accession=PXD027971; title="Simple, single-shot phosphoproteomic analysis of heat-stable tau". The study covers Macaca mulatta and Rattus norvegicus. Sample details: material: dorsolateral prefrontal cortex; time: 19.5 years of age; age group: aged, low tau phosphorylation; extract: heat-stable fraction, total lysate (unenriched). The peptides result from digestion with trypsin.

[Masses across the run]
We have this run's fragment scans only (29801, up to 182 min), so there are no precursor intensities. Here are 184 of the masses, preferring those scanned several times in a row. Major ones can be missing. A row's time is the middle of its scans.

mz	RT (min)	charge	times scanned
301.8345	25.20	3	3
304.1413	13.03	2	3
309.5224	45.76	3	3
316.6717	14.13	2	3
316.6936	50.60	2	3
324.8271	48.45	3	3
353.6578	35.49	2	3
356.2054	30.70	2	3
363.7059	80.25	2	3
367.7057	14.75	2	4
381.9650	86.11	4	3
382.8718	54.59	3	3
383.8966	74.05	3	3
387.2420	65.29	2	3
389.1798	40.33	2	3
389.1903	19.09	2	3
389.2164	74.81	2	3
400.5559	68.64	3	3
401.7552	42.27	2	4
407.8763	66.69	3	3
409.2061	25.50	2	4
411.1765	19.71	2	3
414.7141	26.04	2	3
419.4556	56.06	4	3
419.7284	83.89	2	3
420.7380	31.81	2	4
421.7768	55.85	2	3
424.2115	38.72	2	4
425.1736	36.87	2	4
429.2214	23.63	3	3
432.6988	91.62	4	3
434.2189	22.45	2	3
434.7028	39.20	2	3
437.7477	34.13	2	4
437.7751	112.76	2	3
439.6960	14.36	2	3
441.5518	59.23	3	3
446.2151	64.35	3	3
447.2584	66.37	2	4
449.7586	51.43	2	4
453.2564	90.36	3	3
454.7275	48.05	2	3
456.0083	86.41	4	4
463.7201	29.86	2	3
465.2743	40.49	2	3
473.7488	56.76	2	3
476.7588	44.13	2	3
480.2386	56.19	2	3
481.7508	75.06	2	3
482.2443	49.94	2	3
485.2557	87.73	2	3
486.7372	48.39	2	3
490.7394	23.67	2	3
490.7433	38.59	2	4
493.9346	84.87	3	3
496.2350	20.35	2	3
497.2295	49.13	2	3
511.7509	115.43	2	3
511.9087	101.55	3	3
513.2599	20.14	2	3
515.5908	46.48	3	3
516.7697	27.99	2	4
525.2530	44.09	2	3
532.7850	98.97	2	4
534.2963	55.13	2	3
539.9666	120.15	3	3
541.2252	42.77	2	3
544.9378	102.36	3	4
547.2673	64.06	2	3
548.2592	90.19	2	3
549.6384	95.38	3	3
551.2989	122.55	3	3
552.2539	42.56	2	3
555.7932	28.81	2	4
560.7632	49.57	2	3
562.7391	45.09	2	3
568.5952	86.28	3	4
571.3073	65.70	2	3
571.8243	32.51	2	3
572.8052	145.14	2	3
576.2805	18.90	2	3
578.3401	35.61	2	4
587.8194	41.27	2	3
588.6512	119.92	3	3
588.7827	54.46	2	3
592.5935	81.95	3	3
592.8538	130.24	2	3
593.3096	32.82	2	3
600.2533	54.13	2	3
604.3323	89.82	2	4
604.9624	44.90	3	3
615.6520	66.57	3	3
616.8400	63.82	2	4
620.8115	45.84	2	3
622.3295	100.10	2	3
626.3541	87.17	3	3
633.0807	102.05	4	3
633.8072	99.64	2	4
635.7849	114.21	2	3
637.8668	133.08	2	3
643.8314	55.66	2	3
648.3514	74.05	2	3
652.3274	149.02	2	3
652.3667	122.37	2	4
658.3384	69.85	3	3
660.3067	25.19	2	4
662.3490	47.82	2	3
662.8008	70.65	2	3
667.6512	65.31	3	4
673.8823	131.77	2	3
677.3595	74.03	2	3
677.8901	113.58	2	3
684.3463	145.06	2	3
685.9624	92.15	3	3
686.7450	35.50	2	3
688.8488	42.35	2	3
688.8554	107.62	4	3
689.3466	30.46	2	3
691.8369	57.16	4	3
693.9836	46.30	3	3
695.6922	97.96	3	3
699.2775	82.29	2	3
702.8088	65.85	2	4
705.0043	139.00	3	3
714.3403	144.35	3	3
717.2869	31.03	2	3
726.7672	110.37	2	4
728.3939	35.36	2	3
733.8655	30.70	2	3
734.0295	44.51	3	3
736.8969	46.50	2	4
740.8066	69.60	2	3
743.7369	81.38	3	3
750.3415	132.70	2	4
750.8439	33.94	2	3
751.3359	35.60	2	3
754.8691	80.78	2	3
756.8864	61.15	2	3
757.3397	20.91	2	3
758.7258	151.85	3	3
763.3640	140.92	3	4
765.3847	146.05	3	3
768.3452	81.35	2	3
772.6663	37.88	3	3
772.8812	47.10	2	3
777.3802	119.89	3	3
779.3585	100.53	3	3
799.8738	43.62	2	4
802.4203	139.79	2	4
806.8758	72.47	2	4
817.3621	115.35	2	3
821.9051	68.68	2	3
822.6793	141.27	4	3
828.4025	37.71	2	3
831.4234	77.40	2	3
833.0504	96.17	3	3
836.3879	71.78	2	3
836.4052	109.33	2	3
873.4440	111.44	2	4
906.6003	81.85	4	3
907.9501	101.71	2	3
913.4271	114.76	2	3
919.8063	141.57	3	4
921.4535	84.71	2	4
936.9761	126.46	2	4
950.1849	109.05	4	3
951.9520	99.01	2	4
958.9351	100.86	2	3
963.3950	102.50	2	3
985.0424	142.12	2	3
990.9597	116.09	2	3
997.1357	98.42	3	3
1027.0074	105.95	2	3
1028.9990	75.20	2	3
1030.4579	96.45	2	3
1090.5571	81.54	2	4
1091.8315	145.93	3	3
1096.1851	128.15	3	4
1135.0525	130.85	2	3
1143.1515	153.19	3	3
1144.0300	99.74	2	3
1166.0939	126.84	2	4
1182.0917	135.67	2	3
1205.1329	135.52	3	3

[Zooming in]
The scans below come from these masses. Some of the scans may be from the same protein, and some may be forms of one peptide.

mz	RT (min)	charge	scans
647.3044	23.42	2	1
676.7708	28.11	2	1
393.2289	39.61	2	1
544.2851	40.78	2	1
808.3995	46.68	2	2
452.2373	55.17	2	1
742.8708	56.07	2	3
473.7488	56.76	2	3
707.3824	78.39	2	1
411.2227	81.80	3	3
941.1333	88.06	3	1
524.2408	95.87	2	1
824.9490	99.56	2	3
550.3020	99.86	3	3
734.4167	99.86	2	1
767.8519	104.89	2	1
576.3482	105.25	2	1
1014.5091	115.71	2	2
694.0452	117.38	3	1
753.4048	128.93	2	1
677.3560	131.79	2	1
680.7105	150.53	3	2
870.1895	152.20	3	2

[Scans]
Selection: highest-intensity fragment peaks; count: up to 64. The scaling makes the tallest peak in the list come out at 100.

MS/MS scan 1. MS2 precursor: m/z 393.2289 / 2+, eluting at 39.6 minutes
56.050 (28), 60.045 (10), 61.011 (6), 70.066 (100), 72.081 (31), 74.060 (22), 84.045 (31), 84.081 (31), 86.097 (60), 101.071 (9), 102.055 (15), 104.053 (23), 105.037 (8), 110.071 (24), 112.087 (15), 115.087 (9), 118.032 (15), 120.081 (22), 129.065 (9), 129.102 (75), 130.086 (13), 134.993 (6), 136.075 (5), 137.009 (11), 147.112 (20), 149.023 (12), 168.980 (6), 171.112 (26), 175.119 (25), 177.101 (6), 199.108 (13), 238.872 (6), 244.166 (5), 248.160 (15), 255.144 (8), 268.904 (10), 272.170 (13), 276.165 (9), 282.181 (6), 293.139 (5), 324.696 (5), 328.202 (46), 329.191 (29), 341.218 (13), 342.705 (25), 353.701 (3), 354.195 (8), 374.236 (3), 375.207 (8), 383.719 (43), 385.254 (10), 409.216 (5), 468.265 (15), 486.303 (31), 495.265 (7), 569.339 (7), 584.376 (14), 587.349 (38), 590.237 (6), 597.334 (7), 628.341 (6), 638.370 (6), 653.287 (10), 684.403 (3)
Plausible peptides: {"TPTTLPR": "99%"}
Peaks accounted for:
imm(P): 70.07
a1: 74.06
imm(L/I): 86.10
imm(R-NH3): 112.09
a2: 171.11
y1: 175.12
b2: 199.11
y2-NH3: 255.14
y2: 272.17
y6++: 342.71
y3: 385.25
y4: 486.30
y5-H2O: 569.34
y5: 587.35
y6: 684.40

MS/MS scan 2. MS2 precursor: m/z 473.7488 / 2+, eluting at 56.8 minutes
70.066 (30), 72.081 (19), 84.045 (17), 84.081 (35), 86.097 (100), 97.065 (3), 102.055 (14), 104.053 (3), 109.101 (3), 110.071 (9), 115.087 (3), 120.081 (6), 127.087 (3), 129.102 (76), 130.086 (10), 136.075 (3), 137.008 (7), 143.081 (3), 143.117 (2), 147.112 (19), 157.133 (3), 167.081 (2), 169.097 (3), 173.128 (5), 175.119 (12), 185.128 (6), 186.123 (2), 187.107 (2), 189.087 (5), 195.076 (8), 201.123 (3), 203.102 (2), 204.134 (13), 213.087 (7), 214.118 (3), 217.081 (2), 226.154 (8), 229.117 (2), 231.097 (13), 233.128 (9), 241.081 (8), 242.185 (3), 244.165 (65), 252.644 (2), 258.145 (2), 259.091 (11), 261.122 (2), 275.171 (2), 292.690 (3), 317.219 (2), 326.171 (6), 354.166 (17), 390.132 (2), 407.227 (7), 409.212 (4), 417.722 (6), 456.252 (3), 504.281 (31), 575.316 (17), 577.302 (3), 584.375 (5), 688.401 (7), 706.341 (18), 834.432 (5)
Plausible peptides: {"EELAPYPK": "99%"}
Peaks accounted for:
imm(P): 70.07
imm(E-H2O): 84.05
imm(K-NH3): 84.08
imm(L/I): 86.10
a1: 102.06
y1-H2O: 129.10
y1-NH3: 130.09
imm(Y): 136.08
y1: 147.11
internal-LA-CO: 157.13
internal-AP: 169.10
internal-LA: 185.13
y2-H2O: 226.15
a2: 231.10
internal-PY-CO: 233.13
b2-H2O: 241.08
y2: 244.17
y4++: 252.64
b2: 259.09
internal-PY: 261.12
b3-H2O: 354.17
y3: 407.23
y4: 504.28
y5: 575.32
y6: 688.40

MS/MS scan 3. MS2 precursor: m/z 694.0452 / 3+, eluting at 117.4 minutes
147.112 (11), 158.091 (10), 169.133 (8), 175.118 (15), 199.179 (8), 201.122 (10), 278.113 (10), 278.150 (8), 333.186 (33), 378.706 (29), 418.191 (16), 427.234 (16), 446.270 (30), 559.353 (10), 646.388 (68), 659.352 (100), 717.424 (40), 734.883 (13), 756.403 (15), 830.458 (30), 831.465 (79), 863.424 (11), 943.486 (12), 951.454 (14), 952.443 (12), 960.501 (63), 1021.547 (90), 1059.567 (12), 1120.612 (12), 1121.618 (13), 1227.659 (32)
Plausible peptides: {"KGTVLCGPPPAVENASLIGTR": "99%"}
Peaks accounted for:
y1-NH3: 158.09
y1: 175.12
internal-TV: 201.12
y3: 333.19
b8++: 378.71
b9++: 427.23
y4: 446.27
y5: 559.35
y6: 646.39
b7: 659.35
y7: 717.42
b8: 756.40
y8: 831.47
y9-NH3: 943.49
y9: 960.50
b11: 1021.55
y10: 1059.57
b12: 1120.61
b12 isotope: 1121.62
y12: 1227.66

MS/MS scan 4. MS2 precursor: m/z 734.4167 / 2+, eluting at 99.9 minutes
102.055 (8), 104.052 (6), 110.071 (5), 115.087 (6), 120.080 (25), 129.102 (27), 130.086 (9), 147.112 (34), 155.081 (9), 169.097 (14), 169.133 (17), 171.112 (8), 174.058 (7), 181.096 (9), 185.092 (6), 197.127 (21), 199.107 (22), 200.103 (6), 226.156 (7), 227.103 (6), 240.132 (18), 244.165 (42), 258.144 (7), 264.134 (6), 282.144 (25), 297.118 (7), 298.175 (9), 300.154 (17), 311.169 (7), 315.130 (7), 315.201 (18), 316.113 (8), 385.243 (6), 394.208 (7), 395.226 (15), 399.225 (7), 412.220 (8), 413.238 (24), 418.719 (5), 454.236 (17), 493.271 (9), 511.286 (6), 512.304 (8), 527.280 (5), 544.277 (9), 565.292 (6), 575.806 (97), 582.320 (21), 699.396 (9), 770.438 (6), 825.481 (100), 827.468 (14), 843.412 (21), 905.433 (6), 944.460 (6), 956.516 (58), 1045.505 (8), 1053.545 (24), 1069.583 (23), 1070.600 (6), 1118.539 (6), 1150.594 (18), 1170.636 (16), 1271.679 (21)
Plausible peptides: {"VPTTLMPVNTVAPK": "99%"}
Peaks accounted for:
imm(M): 104.05
y1-H2O: 129.10
y1-NH3: 130.09
y1: 147.11
a2: 169.13
b2: 197.13
y2-H2O: 226.16
y2: 244.17
internal-PTT-H2O: 282.14
b3: 298.18
internal-PTT: 300.15
internal-PVN: 311.17
y3: 315.20
b4: 399.23
internal-PVNT: 412.22
y8++: 413.24
internal-PVNTV: 511.29
b5: 512.30
internal-PTTLM: 544.28
internal-PVNTVA: 582.32
y8: 825.48
y9: 956.52
y10: 1069.58
y11: 1170.64
y12: 1271.68

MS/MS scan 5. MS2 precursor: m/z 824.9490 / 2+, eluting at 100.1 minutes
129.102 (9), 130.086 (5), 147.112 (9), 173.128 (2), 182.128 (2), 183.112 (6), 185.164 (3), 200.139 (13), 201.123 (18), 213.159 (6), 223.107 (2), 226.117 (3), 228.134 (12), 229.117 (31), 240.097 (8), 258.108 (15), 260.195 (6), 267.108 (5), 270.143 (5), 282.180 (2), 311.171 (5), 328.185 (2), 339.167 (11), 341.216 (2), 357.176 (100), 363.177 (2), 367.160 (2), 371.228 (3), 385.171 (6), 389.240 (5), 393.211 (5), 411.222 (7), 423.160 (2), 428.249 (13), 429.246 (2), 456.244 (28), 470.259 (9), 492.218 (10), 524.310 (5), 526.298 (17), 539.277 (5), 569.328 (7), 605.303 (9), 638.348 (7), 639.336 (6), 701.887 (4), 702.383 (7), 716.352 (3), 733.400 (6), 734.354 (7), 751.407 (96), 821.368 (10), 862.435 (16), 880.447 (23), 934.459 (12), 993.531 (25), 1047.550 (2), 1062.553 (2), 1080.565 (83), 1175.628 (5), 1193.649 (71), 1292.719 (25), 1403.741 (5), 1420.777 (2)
Plausible peptides: {"VEQVLSLEPQHELK": "99%"}
Peaks accounted for:
y1-H2O: 129.10
y1-NH3: 130.09
y1: 147.11
internal-VL-CO: 185.16
internal-QV-CO: 200.14
a2: 201.12
internal-VL: 213.16
internal-PQ: 226.12
internal-QV: 228.13
b2: 229.12
internal-EQ-H2O: 240.10
internal-EQ: 258.11
y2: 260.20
internal-HE: 267.11
b3-H2O: 339.17
internal-QVL: 341.22
b3: 357.18
internal-PQH: 363.18
y3-H2O: 371.23
y3: 389.24
a4: 428.25
b4: 456.24
internal-EQVL: 470.26
internal-EPQH: 492.22
y4: 526.30
b5: 569.33
internal-PQHEL: 605.30
b6-H2O: 638.35
b6-NH3: 639.34
y12-H2O++: 701.89
y12-NH3++: 702.38
y6-H2O: 733.40
y6: 751.41
y7-H2O: 862.44
y7: 880.45
y8: 993.53
y9-H2O: 1062.55
y9: 1080.57
y10-H2O: 1175.63
y10: 1193.65
y11: 1292.72
y12-NH3: 1403.74
y12: 1420.78

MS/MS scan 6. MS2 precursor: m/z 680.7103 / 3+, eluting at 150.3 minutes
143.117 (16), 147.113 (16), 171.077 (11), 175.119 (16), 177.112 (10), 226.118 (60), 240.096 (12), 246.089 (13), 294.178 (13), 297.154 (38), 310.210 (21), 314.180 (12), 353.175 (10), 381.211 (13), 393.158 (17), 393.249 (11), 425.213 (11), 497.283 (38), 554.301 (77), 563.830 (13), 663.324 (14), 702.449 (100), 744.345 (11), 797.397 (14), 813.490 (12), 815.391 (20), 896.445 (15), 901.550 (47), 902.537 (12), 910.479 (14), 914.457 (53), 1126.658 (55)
Plausible peptides: {"APPSVFSEVPQAQPVLVFK": "90%"}
Peaks accounted for:
y1: 147.11
internal-PQ: 226.12
y2: 294.18
internal-PQA: 297.15
internal-PVL: 310.21
internal-PPSV: 381.21
y3: 393.25
internal-PQAQ: 425.21
y10++: 563.83
y6: 702.45
y7-NH3: 813.49
b8: 815.39
b9-H2O: 896.45
y8: 901.55
b9: 914.46
y10: 1126.66

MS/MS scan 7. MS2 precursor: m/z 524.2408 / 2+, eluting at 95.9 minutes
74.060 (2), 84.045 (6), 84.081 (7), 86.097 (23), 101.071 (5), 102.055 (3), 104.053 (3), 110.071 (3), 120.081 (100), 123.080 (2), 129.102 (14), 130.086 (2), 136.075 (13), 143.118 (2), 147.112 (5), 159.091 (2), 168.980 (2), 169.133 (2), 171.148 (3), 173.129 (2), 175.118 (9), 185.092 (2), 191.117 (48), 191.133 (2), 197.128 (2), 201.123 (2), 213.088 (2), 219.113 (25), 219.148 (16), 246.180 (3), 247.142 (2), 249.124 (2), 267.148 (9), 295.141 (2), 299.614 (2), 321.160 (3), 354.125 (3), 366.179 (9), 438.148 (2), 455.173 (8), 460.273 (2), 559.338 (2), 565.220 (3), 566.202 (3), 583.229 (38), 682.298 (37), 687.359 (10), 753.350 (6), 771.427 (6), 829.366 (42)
Plausible peptides: unidentified

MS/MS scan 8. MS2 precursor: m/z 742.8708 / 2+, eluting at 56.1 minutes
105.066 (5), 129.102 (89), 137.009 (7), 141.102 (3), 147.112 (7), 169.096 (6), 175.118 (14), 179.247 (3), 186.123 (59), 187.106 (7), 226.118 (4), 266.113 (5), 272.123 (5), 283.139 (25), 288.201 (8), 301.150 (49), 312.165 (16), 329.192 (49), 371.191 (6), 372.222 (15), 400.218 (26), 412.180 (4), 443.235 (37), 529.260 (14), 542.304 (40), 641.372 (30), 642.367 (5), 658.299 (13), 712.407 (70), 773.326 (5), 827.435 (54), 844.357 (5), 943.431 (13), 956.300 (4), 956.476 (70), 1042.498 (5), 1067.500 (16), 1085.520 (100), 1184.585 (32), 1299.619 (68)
Plausible peptides: {"GKDVEEDAVVNPGR": "99%"}
Peaks accounted for:
b2-NH3: 169.10
y1: 175.12
b2: 186.12
b3-H2O: 283.14
b3: 301.15
y3-NH3: 312.17
y3: 329.19
a4: 372.22
b4: 400.22
y4: 443.24
b5: 529.26
y5: 542.30
y6: 641.37
b6: 658.30
y7: 712.41
b7: 773.33
y8: 827.44
b8: 844.36
b9: 943.43
y9: 956.48
b10: 1042.50
y10-H2O: 1067.50
y10: 1085.52
y11: 1184.59
y12: 1299.62

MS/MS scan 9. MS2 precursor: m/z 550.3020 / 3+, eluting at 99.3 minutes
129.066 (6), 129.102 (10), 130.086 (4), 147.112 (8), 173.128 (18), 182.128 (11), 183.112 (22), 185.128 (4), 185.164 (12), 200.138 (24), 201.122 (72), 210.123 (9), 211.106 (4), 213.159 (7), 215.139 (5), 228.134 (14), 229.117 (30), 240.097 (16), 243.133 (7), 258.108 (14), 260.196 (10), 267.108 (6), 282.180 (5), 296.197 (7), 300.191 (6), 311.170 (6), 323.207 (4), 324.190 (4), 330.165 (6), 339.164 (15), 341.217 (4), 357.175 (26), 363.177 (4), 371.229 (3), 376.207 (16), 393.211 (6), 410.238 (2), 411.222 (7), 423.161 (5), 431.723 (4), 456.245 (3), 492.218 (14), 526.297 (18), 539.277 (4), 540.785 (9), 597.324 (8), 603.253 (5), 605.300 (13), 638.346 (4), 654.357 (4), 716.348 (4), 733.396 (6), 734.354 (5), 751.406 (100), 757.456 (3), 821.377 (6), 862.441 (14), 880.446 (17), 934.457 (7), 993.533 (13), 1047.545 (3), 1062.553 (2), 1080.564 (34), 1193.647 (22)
The same neutral mass as scan 5, at another charge. Recurring here: that scan's y1, y2, y4, y6, y7, y8, y9 and y10.
Plausible peptides: {"VEQVLSLEPQHELK": "99%"}
Peaks accounted for:
y1-H2O: 129.10
y1-NH3: 130.09
y1: 147.11
internal-VL-CO: 185.16
internal-QV-CO: 200.14
a2: 201.12
b2-H2O: 211.11
internal-VL: 213.16
internal-LE-CO: 215.14
internal-QV: 228.13
b2: 229.12
internal-EQ-H2O: 240.10
internal-LE: 243.13
internal-EQ: 258.11
y2: 260.20
internal-HE: 267.11
internal-VLS-H2O: 282.18
internal-VLS: 300.19
internal-SLE: 330.17
b3-H2O: 339.16
internal-QVL: 341.22
b3: 357.18
internal-PQH: 363.18
y3-H2O: 371.23
y6++: 376.21
y7-H2O++: 431.72
b4: 456.25
internal-EPQH: 492.22
y4: 526.30
y9++: 540.79
y10++: 597.32
internal-PQHEL: 605.30
b6-H2O: 638.35
y5: 654.36
y6-H2O: 733.40
y6: 751.41
y7-H2O: 862.44
y7: 880.45
y8: 993.53
y9-H2O: 1062.55
y9: 1080.56
y10: 1193.65

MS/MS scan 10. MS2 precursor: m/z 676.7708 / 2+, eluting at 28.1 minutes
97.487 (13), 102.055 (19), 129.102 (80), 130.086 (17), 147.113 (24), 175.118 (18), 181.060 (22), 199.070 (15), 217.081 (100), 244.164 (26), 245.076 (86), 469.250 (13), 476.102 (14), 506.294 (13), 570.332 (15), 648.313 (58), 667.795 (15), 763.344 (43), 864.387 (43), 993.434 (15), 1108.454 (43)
Plausible peptides: {"DEDETDGSEEVK": "99%"}
Peaks accounted for:
imm(E): 102.06
y1-H2O: 129.10
y1-NH3: 130.09
y1: 147.11
a2: 217.08
b2: 245.08
y6: 648.31
y7: 763.34
y8: 864.39
y9: 993.43
y10: 1108.45

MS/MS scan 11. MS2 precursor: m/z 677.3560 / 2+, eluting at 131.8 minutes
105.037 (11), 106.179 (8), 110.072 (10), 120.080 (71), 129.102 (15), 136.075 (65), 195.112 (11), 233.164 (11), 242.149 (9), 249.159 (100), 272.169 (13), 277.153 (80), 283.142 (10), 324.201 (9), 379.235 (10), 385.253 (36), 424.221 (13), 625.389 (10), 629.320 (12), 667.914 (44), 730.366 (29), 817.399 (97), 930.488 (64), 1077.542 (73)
Plausible peptides: {"LYFLSTEDLPR": "50%", "IYFLSTEDLPR": "50%"}
Mass alone cannot separate the I and L versions.
Peaks accounted for (first sequence):
imm(F): 120.08
imm(Y): 136.08
a2: 249.16
y2: 272.17
b2: 277.15
y3: 385.25
b3: 424.22
y5: 629.32
y6: 730.37
y7: 817.40
y8: 930.49
y9: 1077.54

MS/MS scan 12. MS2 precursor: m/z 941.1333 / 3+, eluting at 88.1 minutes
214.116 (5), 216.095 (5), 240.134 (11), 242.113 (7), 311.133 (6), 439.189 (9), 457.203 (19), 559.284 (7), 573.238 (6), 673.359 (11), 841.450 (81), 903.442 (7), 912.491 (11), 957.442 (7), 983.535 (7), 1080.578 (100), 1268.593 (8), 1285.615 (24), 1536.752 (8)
Plausible peptides: {"APATFNSPGNSQLPGSSQPAAPAPSSVAGR": "90%"}
Peaks accounted for:
internal-SQ: 216.10
b3: 240.13
internal-SPG: 242.11
internal-PGSSQ: 457.20
y6-NH3: 559.28
y7: 673.36
y9: 841.45
y10: 912.49
b10: 957.44
y11: 983.54
y12: 1080.58
b13-NH3: 1268.59
b13: 1285.62

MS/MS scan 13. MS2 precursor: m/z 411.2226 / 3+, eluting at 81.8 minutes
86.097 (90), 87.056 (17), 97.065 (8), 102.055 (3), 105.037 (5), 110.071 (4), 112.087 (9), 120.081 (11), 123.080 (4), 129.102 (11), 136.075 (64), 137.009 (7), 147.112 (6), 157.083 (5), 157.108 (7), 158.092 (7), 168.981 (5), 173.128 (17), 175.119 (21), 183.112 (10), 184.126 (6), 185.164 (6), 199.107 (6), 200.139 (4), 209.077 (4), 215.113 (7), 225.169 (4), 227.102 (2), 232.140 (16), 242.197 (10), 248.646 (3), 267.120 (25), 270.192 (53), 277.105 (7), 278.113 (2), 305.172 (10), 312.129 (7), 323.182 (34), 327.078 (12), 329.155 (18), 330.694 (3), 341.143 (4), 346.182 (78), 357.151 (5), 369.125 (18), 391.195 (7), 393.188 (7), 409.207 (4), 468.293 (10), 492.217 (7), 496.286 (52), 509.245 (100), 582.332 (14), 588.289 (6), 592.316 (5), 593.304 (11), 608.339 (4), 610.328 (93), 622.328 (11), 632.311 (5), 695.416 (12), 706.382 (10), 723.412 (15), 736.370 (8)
Plausible peptides: {"RLPENLYNGR": "99%"}
Peaks accounted for:
imm(L/I): 86.10
imm(N): 87.06
imm(E): 102.06
imm(R-NH3): 112.09
imm(Y): 136.08
y1-H2O: 157.11
y1-NH3: 158.09
y1: 175.12
b3++: 184.13
internal-PE-CO: 199.11
y2-NH3: 215.11
internal-PE: 227.10
y2: 232.14
a2: 242.20
b4++: 248.65
b2: 270.19
internal-YN: 278.11
y3-NH3: 329.16
internal-PEN: 341.14
y3: 346.18
internal-NLY: 391.20
a4: 468.29
y4-NH3: 492.22
b4: 496.29
y4: 509.25
a5: 582.33
b5-H2O: 592.32
b5-NH3: 593.30
b5: 610.33
y5: 622.33
a6: 695.42
b6-NH3: 706.38
b6: 723.41
y6: 736.37

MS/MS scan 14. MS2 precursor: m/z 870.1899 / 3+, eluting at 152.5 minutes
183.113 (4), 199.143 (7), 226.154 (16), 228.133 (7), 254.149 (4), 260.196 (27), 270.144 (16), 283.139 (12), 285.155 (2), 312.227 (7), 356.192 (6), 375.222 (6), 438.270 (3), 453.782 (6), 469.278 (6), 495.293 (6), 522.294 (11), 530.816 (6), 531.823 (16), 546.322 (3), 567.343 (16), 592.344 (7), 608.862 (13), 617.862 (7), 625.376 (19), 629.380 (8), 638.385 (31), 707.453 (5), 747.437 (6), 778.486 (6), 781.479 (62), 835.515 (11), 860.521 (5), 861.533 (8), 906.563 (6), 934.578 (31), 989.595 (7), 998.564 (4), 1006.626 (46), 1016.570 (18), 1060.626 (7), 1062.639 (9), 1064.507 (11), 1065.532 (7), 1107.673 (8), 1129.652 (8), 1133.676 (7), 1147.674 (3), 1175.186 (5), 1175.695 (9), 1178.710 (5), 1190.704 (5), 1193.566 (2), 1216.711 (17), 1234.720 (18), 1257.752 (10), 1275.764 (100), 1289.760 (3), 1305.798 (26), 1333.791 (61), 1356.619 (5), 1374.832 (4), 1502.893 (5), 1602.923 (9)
Plausible peptides: {"GVAGALRPLVQATVPATPKPPVLDLK": "99%"}
Peaks accounted for:
internal-PK: 226.15
b3: 228.13
y2: 260.20
internal-PAT: 270.14
b4: 285.16
b5: 356.19
y3: 375.22
internal-PLVQ: 438.27
b6: 469.28
internal-PATPK: 495.29
internal-PPVLD: 522.29
b11++: 531.82
b12++: 567.34
internal-PATPKP: 592.34
b13-H2O++: 608.86
b13++: 617.86
b7: 625.38
y12-H2O++: 629.38
y12++: 638.39
y7: 781.48
b9: 835.52
b10: 934.58
y9-NH3: 989.60
y9: 1006.63
b11: 1062.64
y10: 1107.67
b12: 1133.68
b24++: 1175.19
b24++ isotope: 1175.70
y11: 1178.71
b13-H2O: 1216.71
b13: 1234.72
y12-H2O: 1257.75
y12: 1275.76
a14: 1305.80
b14: 1333.79
y13: 1374.83
b17: 1602.92

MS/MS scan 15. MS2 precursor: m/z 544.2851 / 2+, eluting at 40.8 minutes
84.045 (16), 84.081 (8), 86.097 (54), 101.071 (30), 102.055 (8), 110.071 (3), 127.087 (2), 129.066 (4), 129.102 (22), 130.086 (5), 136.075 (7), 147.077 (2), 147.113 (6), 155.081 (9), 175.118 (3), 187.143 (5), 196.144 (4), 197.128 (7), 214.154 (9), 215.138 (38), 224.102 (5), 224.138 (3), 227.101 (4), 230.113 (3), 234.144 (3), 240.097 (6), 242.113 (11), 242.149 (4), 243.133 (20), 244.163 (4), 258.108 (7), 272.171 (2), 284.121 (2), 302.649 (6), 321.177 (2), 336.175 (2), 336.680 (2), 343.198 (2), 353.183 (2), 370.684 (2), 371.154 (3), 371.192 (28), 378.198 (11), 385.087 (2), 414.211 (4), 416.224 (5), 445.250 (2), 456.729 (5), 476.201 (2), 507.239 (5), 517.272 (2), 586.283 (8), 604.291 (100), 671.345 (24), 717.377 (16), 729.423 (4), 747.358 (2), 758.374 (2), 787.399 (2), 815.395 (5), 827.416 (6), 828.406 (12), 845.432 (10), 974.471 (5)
Plausible peptides: {"LEQIPEGSSK": "99%"}
Peaks accounted for:
imm(E-H2O): 84.05
imm(K-NH3): 84.08
imm(L/I): 86.10
imm(Q): 101.07
imm(E): 102.06
y1-H2O: 129.10
y1-NH3: 130.09
y1: 147.11
internal-QI-CO: 214.15
a2: 215.14
internal-PE: 227.10
internal-EQ-CO: 230.11
y2: 234.14
internal-EQ-H2O: 240.10
internal-QI: 242.15
b2: 243.13
internal-EQ: 258.11
internal-PEG: 284.12
y6++: 302.65
y3: 321.18
a3: 343.20
b3-H2O: 353.18
internal-PEGS: 371.15
b3: 371.19
y4: 378.20
y8-H2O++: 414.21
y5: 507.24
y6-H2O: 586.28
y6: 604.29
y7: 717.38
y8-H2O: 827.42
y8-NH3: 828.41
y8: 845.43
y9: 974.47

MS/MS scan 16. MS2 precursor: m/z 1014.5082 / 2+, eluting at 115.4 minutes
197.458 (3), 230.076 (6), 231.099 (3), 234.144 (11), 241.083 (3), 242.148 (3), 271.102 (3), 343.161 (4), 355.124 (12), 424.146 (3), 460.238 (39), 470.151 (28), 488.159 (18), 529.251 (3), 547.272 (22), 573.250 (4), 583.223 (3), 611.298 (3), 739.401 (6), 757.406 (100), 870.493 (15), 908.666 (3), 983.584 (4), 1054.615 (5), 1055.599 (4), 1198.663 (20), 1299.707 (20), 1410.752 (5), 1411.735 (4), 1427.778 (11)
Plausible peptides: {"EENDIQTGSALLPLSPESK": "99%"}
Peaks accounted for:
internal-ND: 230.08
a2: 231.10
y2: 234.14
b2-H2O: 241.08
internal-IQ: 242.15
internal-NDI: 343.16
b3-H2O: 355.12
y4: 460.24
b4-H2O: 470.15
b4: 488.16
y5-H2O: 529.25
y5: 547.27
internal-PLSPES: 611.30
y7-H2O: 739.40
y7: 757.41
y8: 870.49
y9: 983.58
y10: 1054.62
y12: 1198.66
y13: 1299.71
y14-NH3: 1410.75
y14: 1427.78

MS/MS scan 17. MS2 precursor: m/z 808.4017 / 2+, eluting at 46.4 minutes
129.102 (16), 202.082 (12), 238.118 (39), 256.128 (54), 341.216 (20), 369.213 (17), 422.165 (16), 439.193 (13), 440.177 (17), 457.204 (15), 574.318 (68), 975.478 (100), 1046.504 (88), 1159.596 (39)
Plausible peptides: {"SNPSAIAGNETPAASTK": "90%"}
Peaks accounted for:
y1-H2O: 129.10
b2: 202.08
internal-PSA-H2O: 238.12
internal-PSA: 256.13
internal-PSAI: 369.21
b5-H2O: 439.19
b5-NH3: 440.18
b5: 457.20
y6: 574.32
y10: 975.48
y11: 1046.50
y12: 1159.60

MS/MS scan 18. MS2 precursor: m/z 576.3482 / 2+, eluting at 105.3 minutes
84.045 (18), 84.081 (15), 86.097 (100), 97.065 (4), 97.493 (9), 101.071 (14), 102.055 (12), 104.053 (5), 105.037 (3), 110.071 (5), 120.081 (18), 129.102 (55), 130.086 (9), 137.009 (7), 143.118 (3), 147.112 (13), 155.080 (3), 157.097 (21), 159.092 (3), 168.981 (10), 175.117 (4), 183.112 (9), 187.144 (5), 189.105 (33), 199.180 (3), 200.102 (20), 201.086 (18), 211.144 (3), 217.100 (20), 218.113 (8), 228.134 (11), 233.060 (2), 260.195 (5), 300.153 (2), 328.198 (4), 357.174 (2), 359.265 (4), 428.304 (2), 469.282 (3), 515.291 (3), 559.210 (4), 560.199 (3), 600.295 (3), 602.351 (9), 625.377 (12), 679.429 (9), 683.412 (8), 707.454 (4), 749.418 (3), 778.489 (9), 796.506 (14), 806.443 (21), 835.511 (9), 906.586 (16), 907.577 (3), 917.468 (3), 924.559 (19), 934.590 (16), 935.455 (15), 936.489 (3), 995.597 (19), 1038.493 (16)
Relative to scan 14, the neutral mass is about 1456.87 Da lighter. The peaks in common include that scan's b3, b6, b7, b9 and b10.
Plausible peptides: {"GVAGALRPLVQA": "99%"}
Peaks accounted for:
imm(Q-NH3): 84.05
imm(L/I): 86.10
imm(Q): 101.07
a2: 129.10
b2: 157.10
y2-H2O: 200.10
y2-NH3: 201.09
internal-PL: 211.14
y2: 218.11
b3: 228.13
y3-NH3: 300.15
b6: 469.28
b7: 625.38
y6: 683.41
y7: 796.51
b9: 835.51
a10: 906.59
y9: 924.56
b10: 934.59
y10: 995.60

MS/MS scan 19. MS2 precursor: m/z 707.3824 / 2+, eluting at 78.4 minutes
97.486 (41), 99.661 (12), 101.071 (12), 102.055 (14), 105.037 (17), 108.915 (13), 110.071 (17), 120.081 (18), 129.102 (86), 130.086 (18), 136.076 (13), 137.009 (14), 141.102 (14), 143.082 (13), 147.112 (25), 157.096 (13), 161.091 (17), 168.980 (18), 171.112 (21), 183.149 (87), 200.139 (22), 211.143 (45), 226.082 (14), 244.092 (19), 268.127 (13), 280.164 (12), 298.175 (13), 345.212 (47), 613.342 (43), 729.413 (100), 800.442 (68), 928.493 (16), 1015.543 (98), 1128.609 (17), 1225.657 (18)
Plausible peptides: {"STPLSQAPSLSPTK": "99%"}
Peaks accounted for:
imm(Q): 101.07
y1-H2O: 129.10
y1-NH3: 130.09
y1: 147.11
a2: 161.09
internal-PL-CO: 183.15
internal-PL: 211.14
b3-H2O: 268.13
internal-PLS-H2O: 280.16
internal-PLS: 298.18
y3: 345.21
y12++: 613.34
y7: 729.41
y8: 800.44
y9: 928.49
y10: 1015.54
y11: 1128.61
y12: 1225.66

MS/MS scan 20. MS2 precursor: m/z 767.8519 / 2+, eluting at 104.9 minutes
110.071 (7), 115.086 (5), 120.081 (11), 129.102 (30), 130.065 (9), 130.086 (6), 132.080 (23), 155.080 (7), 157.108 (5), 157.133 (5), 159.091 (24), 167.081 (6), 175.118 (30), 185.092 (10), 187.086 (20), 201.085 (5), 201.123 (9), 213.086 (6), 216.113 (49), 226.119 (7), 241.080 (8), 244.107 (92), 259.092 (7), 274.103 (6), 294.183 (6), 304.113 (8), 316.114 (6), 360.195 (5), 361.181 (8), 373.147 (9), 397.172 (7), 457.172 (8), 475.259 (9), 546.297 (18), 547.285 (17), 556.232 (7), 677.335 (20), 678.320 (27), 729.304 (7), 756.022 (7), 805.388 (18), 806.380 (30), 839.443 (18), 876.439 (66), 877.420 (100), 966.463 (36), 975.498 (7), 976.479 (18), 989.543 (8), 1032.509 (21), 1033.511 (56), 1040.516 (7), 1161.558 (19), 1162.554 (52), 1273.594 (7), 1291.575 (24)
Plausible peptides: {"GWEEGVAQMSVGQ(+0.98)R": "50%", "GWEEGVAQ(+0.98)MSVGQR": "45%"}
Too few site-determining ions to place the modification firmly.
Peaks accounted for (first sequence):
y1-H2O: 157.11
imm(W): 159.09
y1: 175.12
a2: 216.11
internal-EE-H2O: 241.08
b2: 244.11
internal-EE: 259.09
internal-EEG: 316.11
y3: 361.18
b3: 373.15
y5: 547.29
y6: 678.32
y7: 806.38
y8: 877.42
y9: 976.48
y10: 1033.51
y11: 1162.55
y12-H2O: 1273.59
y12: 1291.58

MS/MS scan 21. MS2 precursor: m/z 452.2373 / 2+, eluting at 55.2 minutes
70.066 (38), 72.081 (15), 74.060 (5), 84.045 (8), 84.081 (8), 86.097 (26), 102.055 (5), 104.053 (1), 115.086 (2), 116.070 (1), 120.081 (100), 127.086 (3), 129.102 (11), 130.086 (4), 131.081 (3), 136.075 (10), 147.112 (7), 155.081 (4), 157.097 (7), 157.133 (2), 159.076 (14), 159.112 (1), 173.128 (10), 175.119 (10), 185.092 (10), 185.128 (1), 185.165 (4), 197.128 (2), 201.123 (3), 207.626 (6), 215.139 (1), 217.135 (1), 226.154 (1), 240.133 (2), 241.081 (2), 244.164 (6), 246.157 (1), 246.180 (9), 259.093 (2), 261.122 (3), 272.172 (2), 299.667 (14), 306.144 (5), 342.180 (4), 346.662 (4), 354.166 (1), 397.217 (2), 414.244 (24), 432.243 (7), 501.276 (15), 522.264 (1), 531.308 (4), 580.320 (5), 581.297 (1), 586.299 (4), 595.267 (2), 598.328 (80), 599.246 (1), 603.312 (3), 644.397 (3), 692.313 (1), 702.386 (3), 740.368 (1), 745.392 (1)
Plausible peptides: {"TGFPSPAAR": "99%"}
Peaks accounted for:
imm(P): 70.07
a1: 74.06
imm(F): 120.08
a2: 131.08
internal-PS-CO: 157.10
b2: 159.08
y1: 175.12
internal-PS: 185.09
y4++: 207.63
internal-PAA: 240.13
y2: 246.16
y6++: 299.67
b3: 306.14
y4-NH3: 397.22
y4: 414.24
y5: 501.28
y6-H2O: 580.32
y6-NH3: 581.30
y6: 598.33
y7: 745.39

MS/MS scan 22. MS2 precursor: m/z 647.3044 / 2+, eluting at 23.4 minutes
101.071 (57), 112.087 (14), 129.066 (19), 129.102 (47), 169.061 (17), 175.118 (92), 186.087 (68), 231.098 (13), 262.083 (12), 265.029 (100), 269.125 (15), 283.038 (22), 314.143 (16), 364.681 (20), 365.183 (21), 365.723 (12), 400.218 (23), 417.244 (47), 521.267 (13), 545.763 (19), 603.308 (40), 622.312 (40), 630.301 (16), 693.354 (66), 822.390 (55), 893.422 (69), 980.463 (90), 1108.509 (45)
Plausible peptides: {"GQQSAEATASTSR": "99%"}
Peaks accounted for:
imm(Q): 101.07
imm(R-NH3): 112.09
b2-NH3: 169.06
y1: 175.12
b2: 186.09
b3: 314.14
y5: 521.27
y11-H2O++: 545.76
y6: 622.31
y7: 693.35
y8: 822.39
y9: 893.42
y10: 980.46
y11: 1108.51

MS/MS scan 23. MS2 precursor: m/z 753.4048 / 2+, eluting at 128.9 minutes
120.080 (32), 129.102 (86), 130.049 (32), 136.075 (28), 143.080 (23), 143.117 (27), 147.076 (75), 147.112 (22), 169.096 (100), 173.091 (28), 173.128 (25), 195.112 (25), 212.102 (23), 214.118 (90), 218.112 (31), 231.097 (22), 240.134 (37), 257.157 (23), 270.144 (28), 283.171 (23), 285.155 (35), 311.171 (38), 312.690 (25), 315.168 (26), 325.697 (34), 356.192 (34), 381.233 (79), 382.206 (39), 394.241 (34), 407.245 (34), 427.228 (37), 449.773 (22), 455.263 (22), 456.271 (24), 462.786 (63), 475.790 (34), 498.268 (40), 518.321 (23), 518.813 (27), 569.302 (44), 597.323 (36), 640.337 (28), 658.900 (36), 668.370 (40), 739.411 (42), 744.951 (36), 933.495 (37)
Plausible peptides: no peptide assigned

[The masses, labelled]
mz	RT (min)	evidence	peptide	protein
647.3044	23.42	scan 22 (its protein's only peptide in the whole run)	GQQSAEATASTSR	PNMA-like protein 1 (G7NN08) (rests on one peptide)
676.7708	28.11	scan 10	DEDETDGSEEVK	PPP1R12B
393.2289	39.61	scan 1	TPTTLPR	MLIP
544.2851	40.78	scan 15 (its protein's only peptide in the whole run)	LEQIPEGSSK	Map4 (rests on one peptide)
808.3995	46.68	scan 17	SNPSAIAGNETPAASTK	a variant or close relative of TJP2
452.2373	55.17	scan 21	TGFPSPAAR	NCAN
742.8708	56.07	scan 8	GKDVEEDAVVNPGR	PTPRZ1
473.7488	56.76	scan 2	EELAPYPK	Pqbp1
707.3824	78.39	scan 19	STPLSQAPSLSPTK	MLIP
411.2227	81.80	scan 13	RLPENLYNGR	Cytochrome b-c1 complex subunit 7 (G7MZT3)
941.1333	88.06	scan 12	APATFNSPGNSQLPGSSQPAAPAPSSVAGR	GPRIN3
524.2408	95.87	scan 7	no label	-
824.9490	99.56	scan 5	VEQVLSLEPQHELK	VAPB
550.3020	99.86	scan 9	VEQVLSLEPQHELK	VAPB
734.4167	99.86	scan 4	VPTTLMPVNTVAPK	MAVS
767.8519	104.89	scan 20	GWEEGVAQMSVGQ(+0.98)R (site uncertain)	peptidylprolyl isomerase (A0A8J8YH43)
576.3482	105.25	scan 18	GVAGALRPLVQA	Cytochrome b-c1 complex subunit Rieske, mitochondrial (G7NLE4)
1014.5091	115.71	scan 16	EENDIQTGSALLPLSPESK	PTPRZ1
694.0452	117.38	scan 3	KGTVLCGPPPAVENASLIGTR	NCAN
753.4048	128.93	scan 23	no label	-
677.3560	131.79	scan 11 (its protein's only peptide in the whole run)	LYFLSTEDLPR (I or L uncertain)	Dpp6 (rests on one peptide)
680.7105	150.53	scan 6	APPSVFSEVPQAQPVLVFK	Aspartate aminotransferase, cytoplasmic (G7N0W0)
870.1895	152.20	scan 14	GVAGALRPLVQATVPATPKPPVLDLK	Cytochrome b-c1 complex subunit Rieske, mitochondrial (G7NLE4)

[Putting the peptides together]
- Scans 1 and 19: 2 peptides of Muscular LMNA interacting protein (MLIP, F7EI76). These scans cover residues 499-512 and 834-840 of its 992 residues.
- Scans 3 and 21: 2 peptides of Neurocan core protein (NCAN, A0A5F7ZUP0). These scans cover residues 342-350 and 1209-1229 of its 1320 residues.
- Scans 8 and 16: 2 peptides of Receptor-type tyrosine-protein phosphatase zeta (PTPRZ1, F7DJJ9). These scans cover residues 434-447 and 1524-1542 of its 2319 residues.
- Scans 14 and 18: 2 peptides of Cytochrome b-c1 complex subunit Rieske, mitochondrial (LOC700087, G7NLE4). These scans cover residues 21-46 of its 274 residues.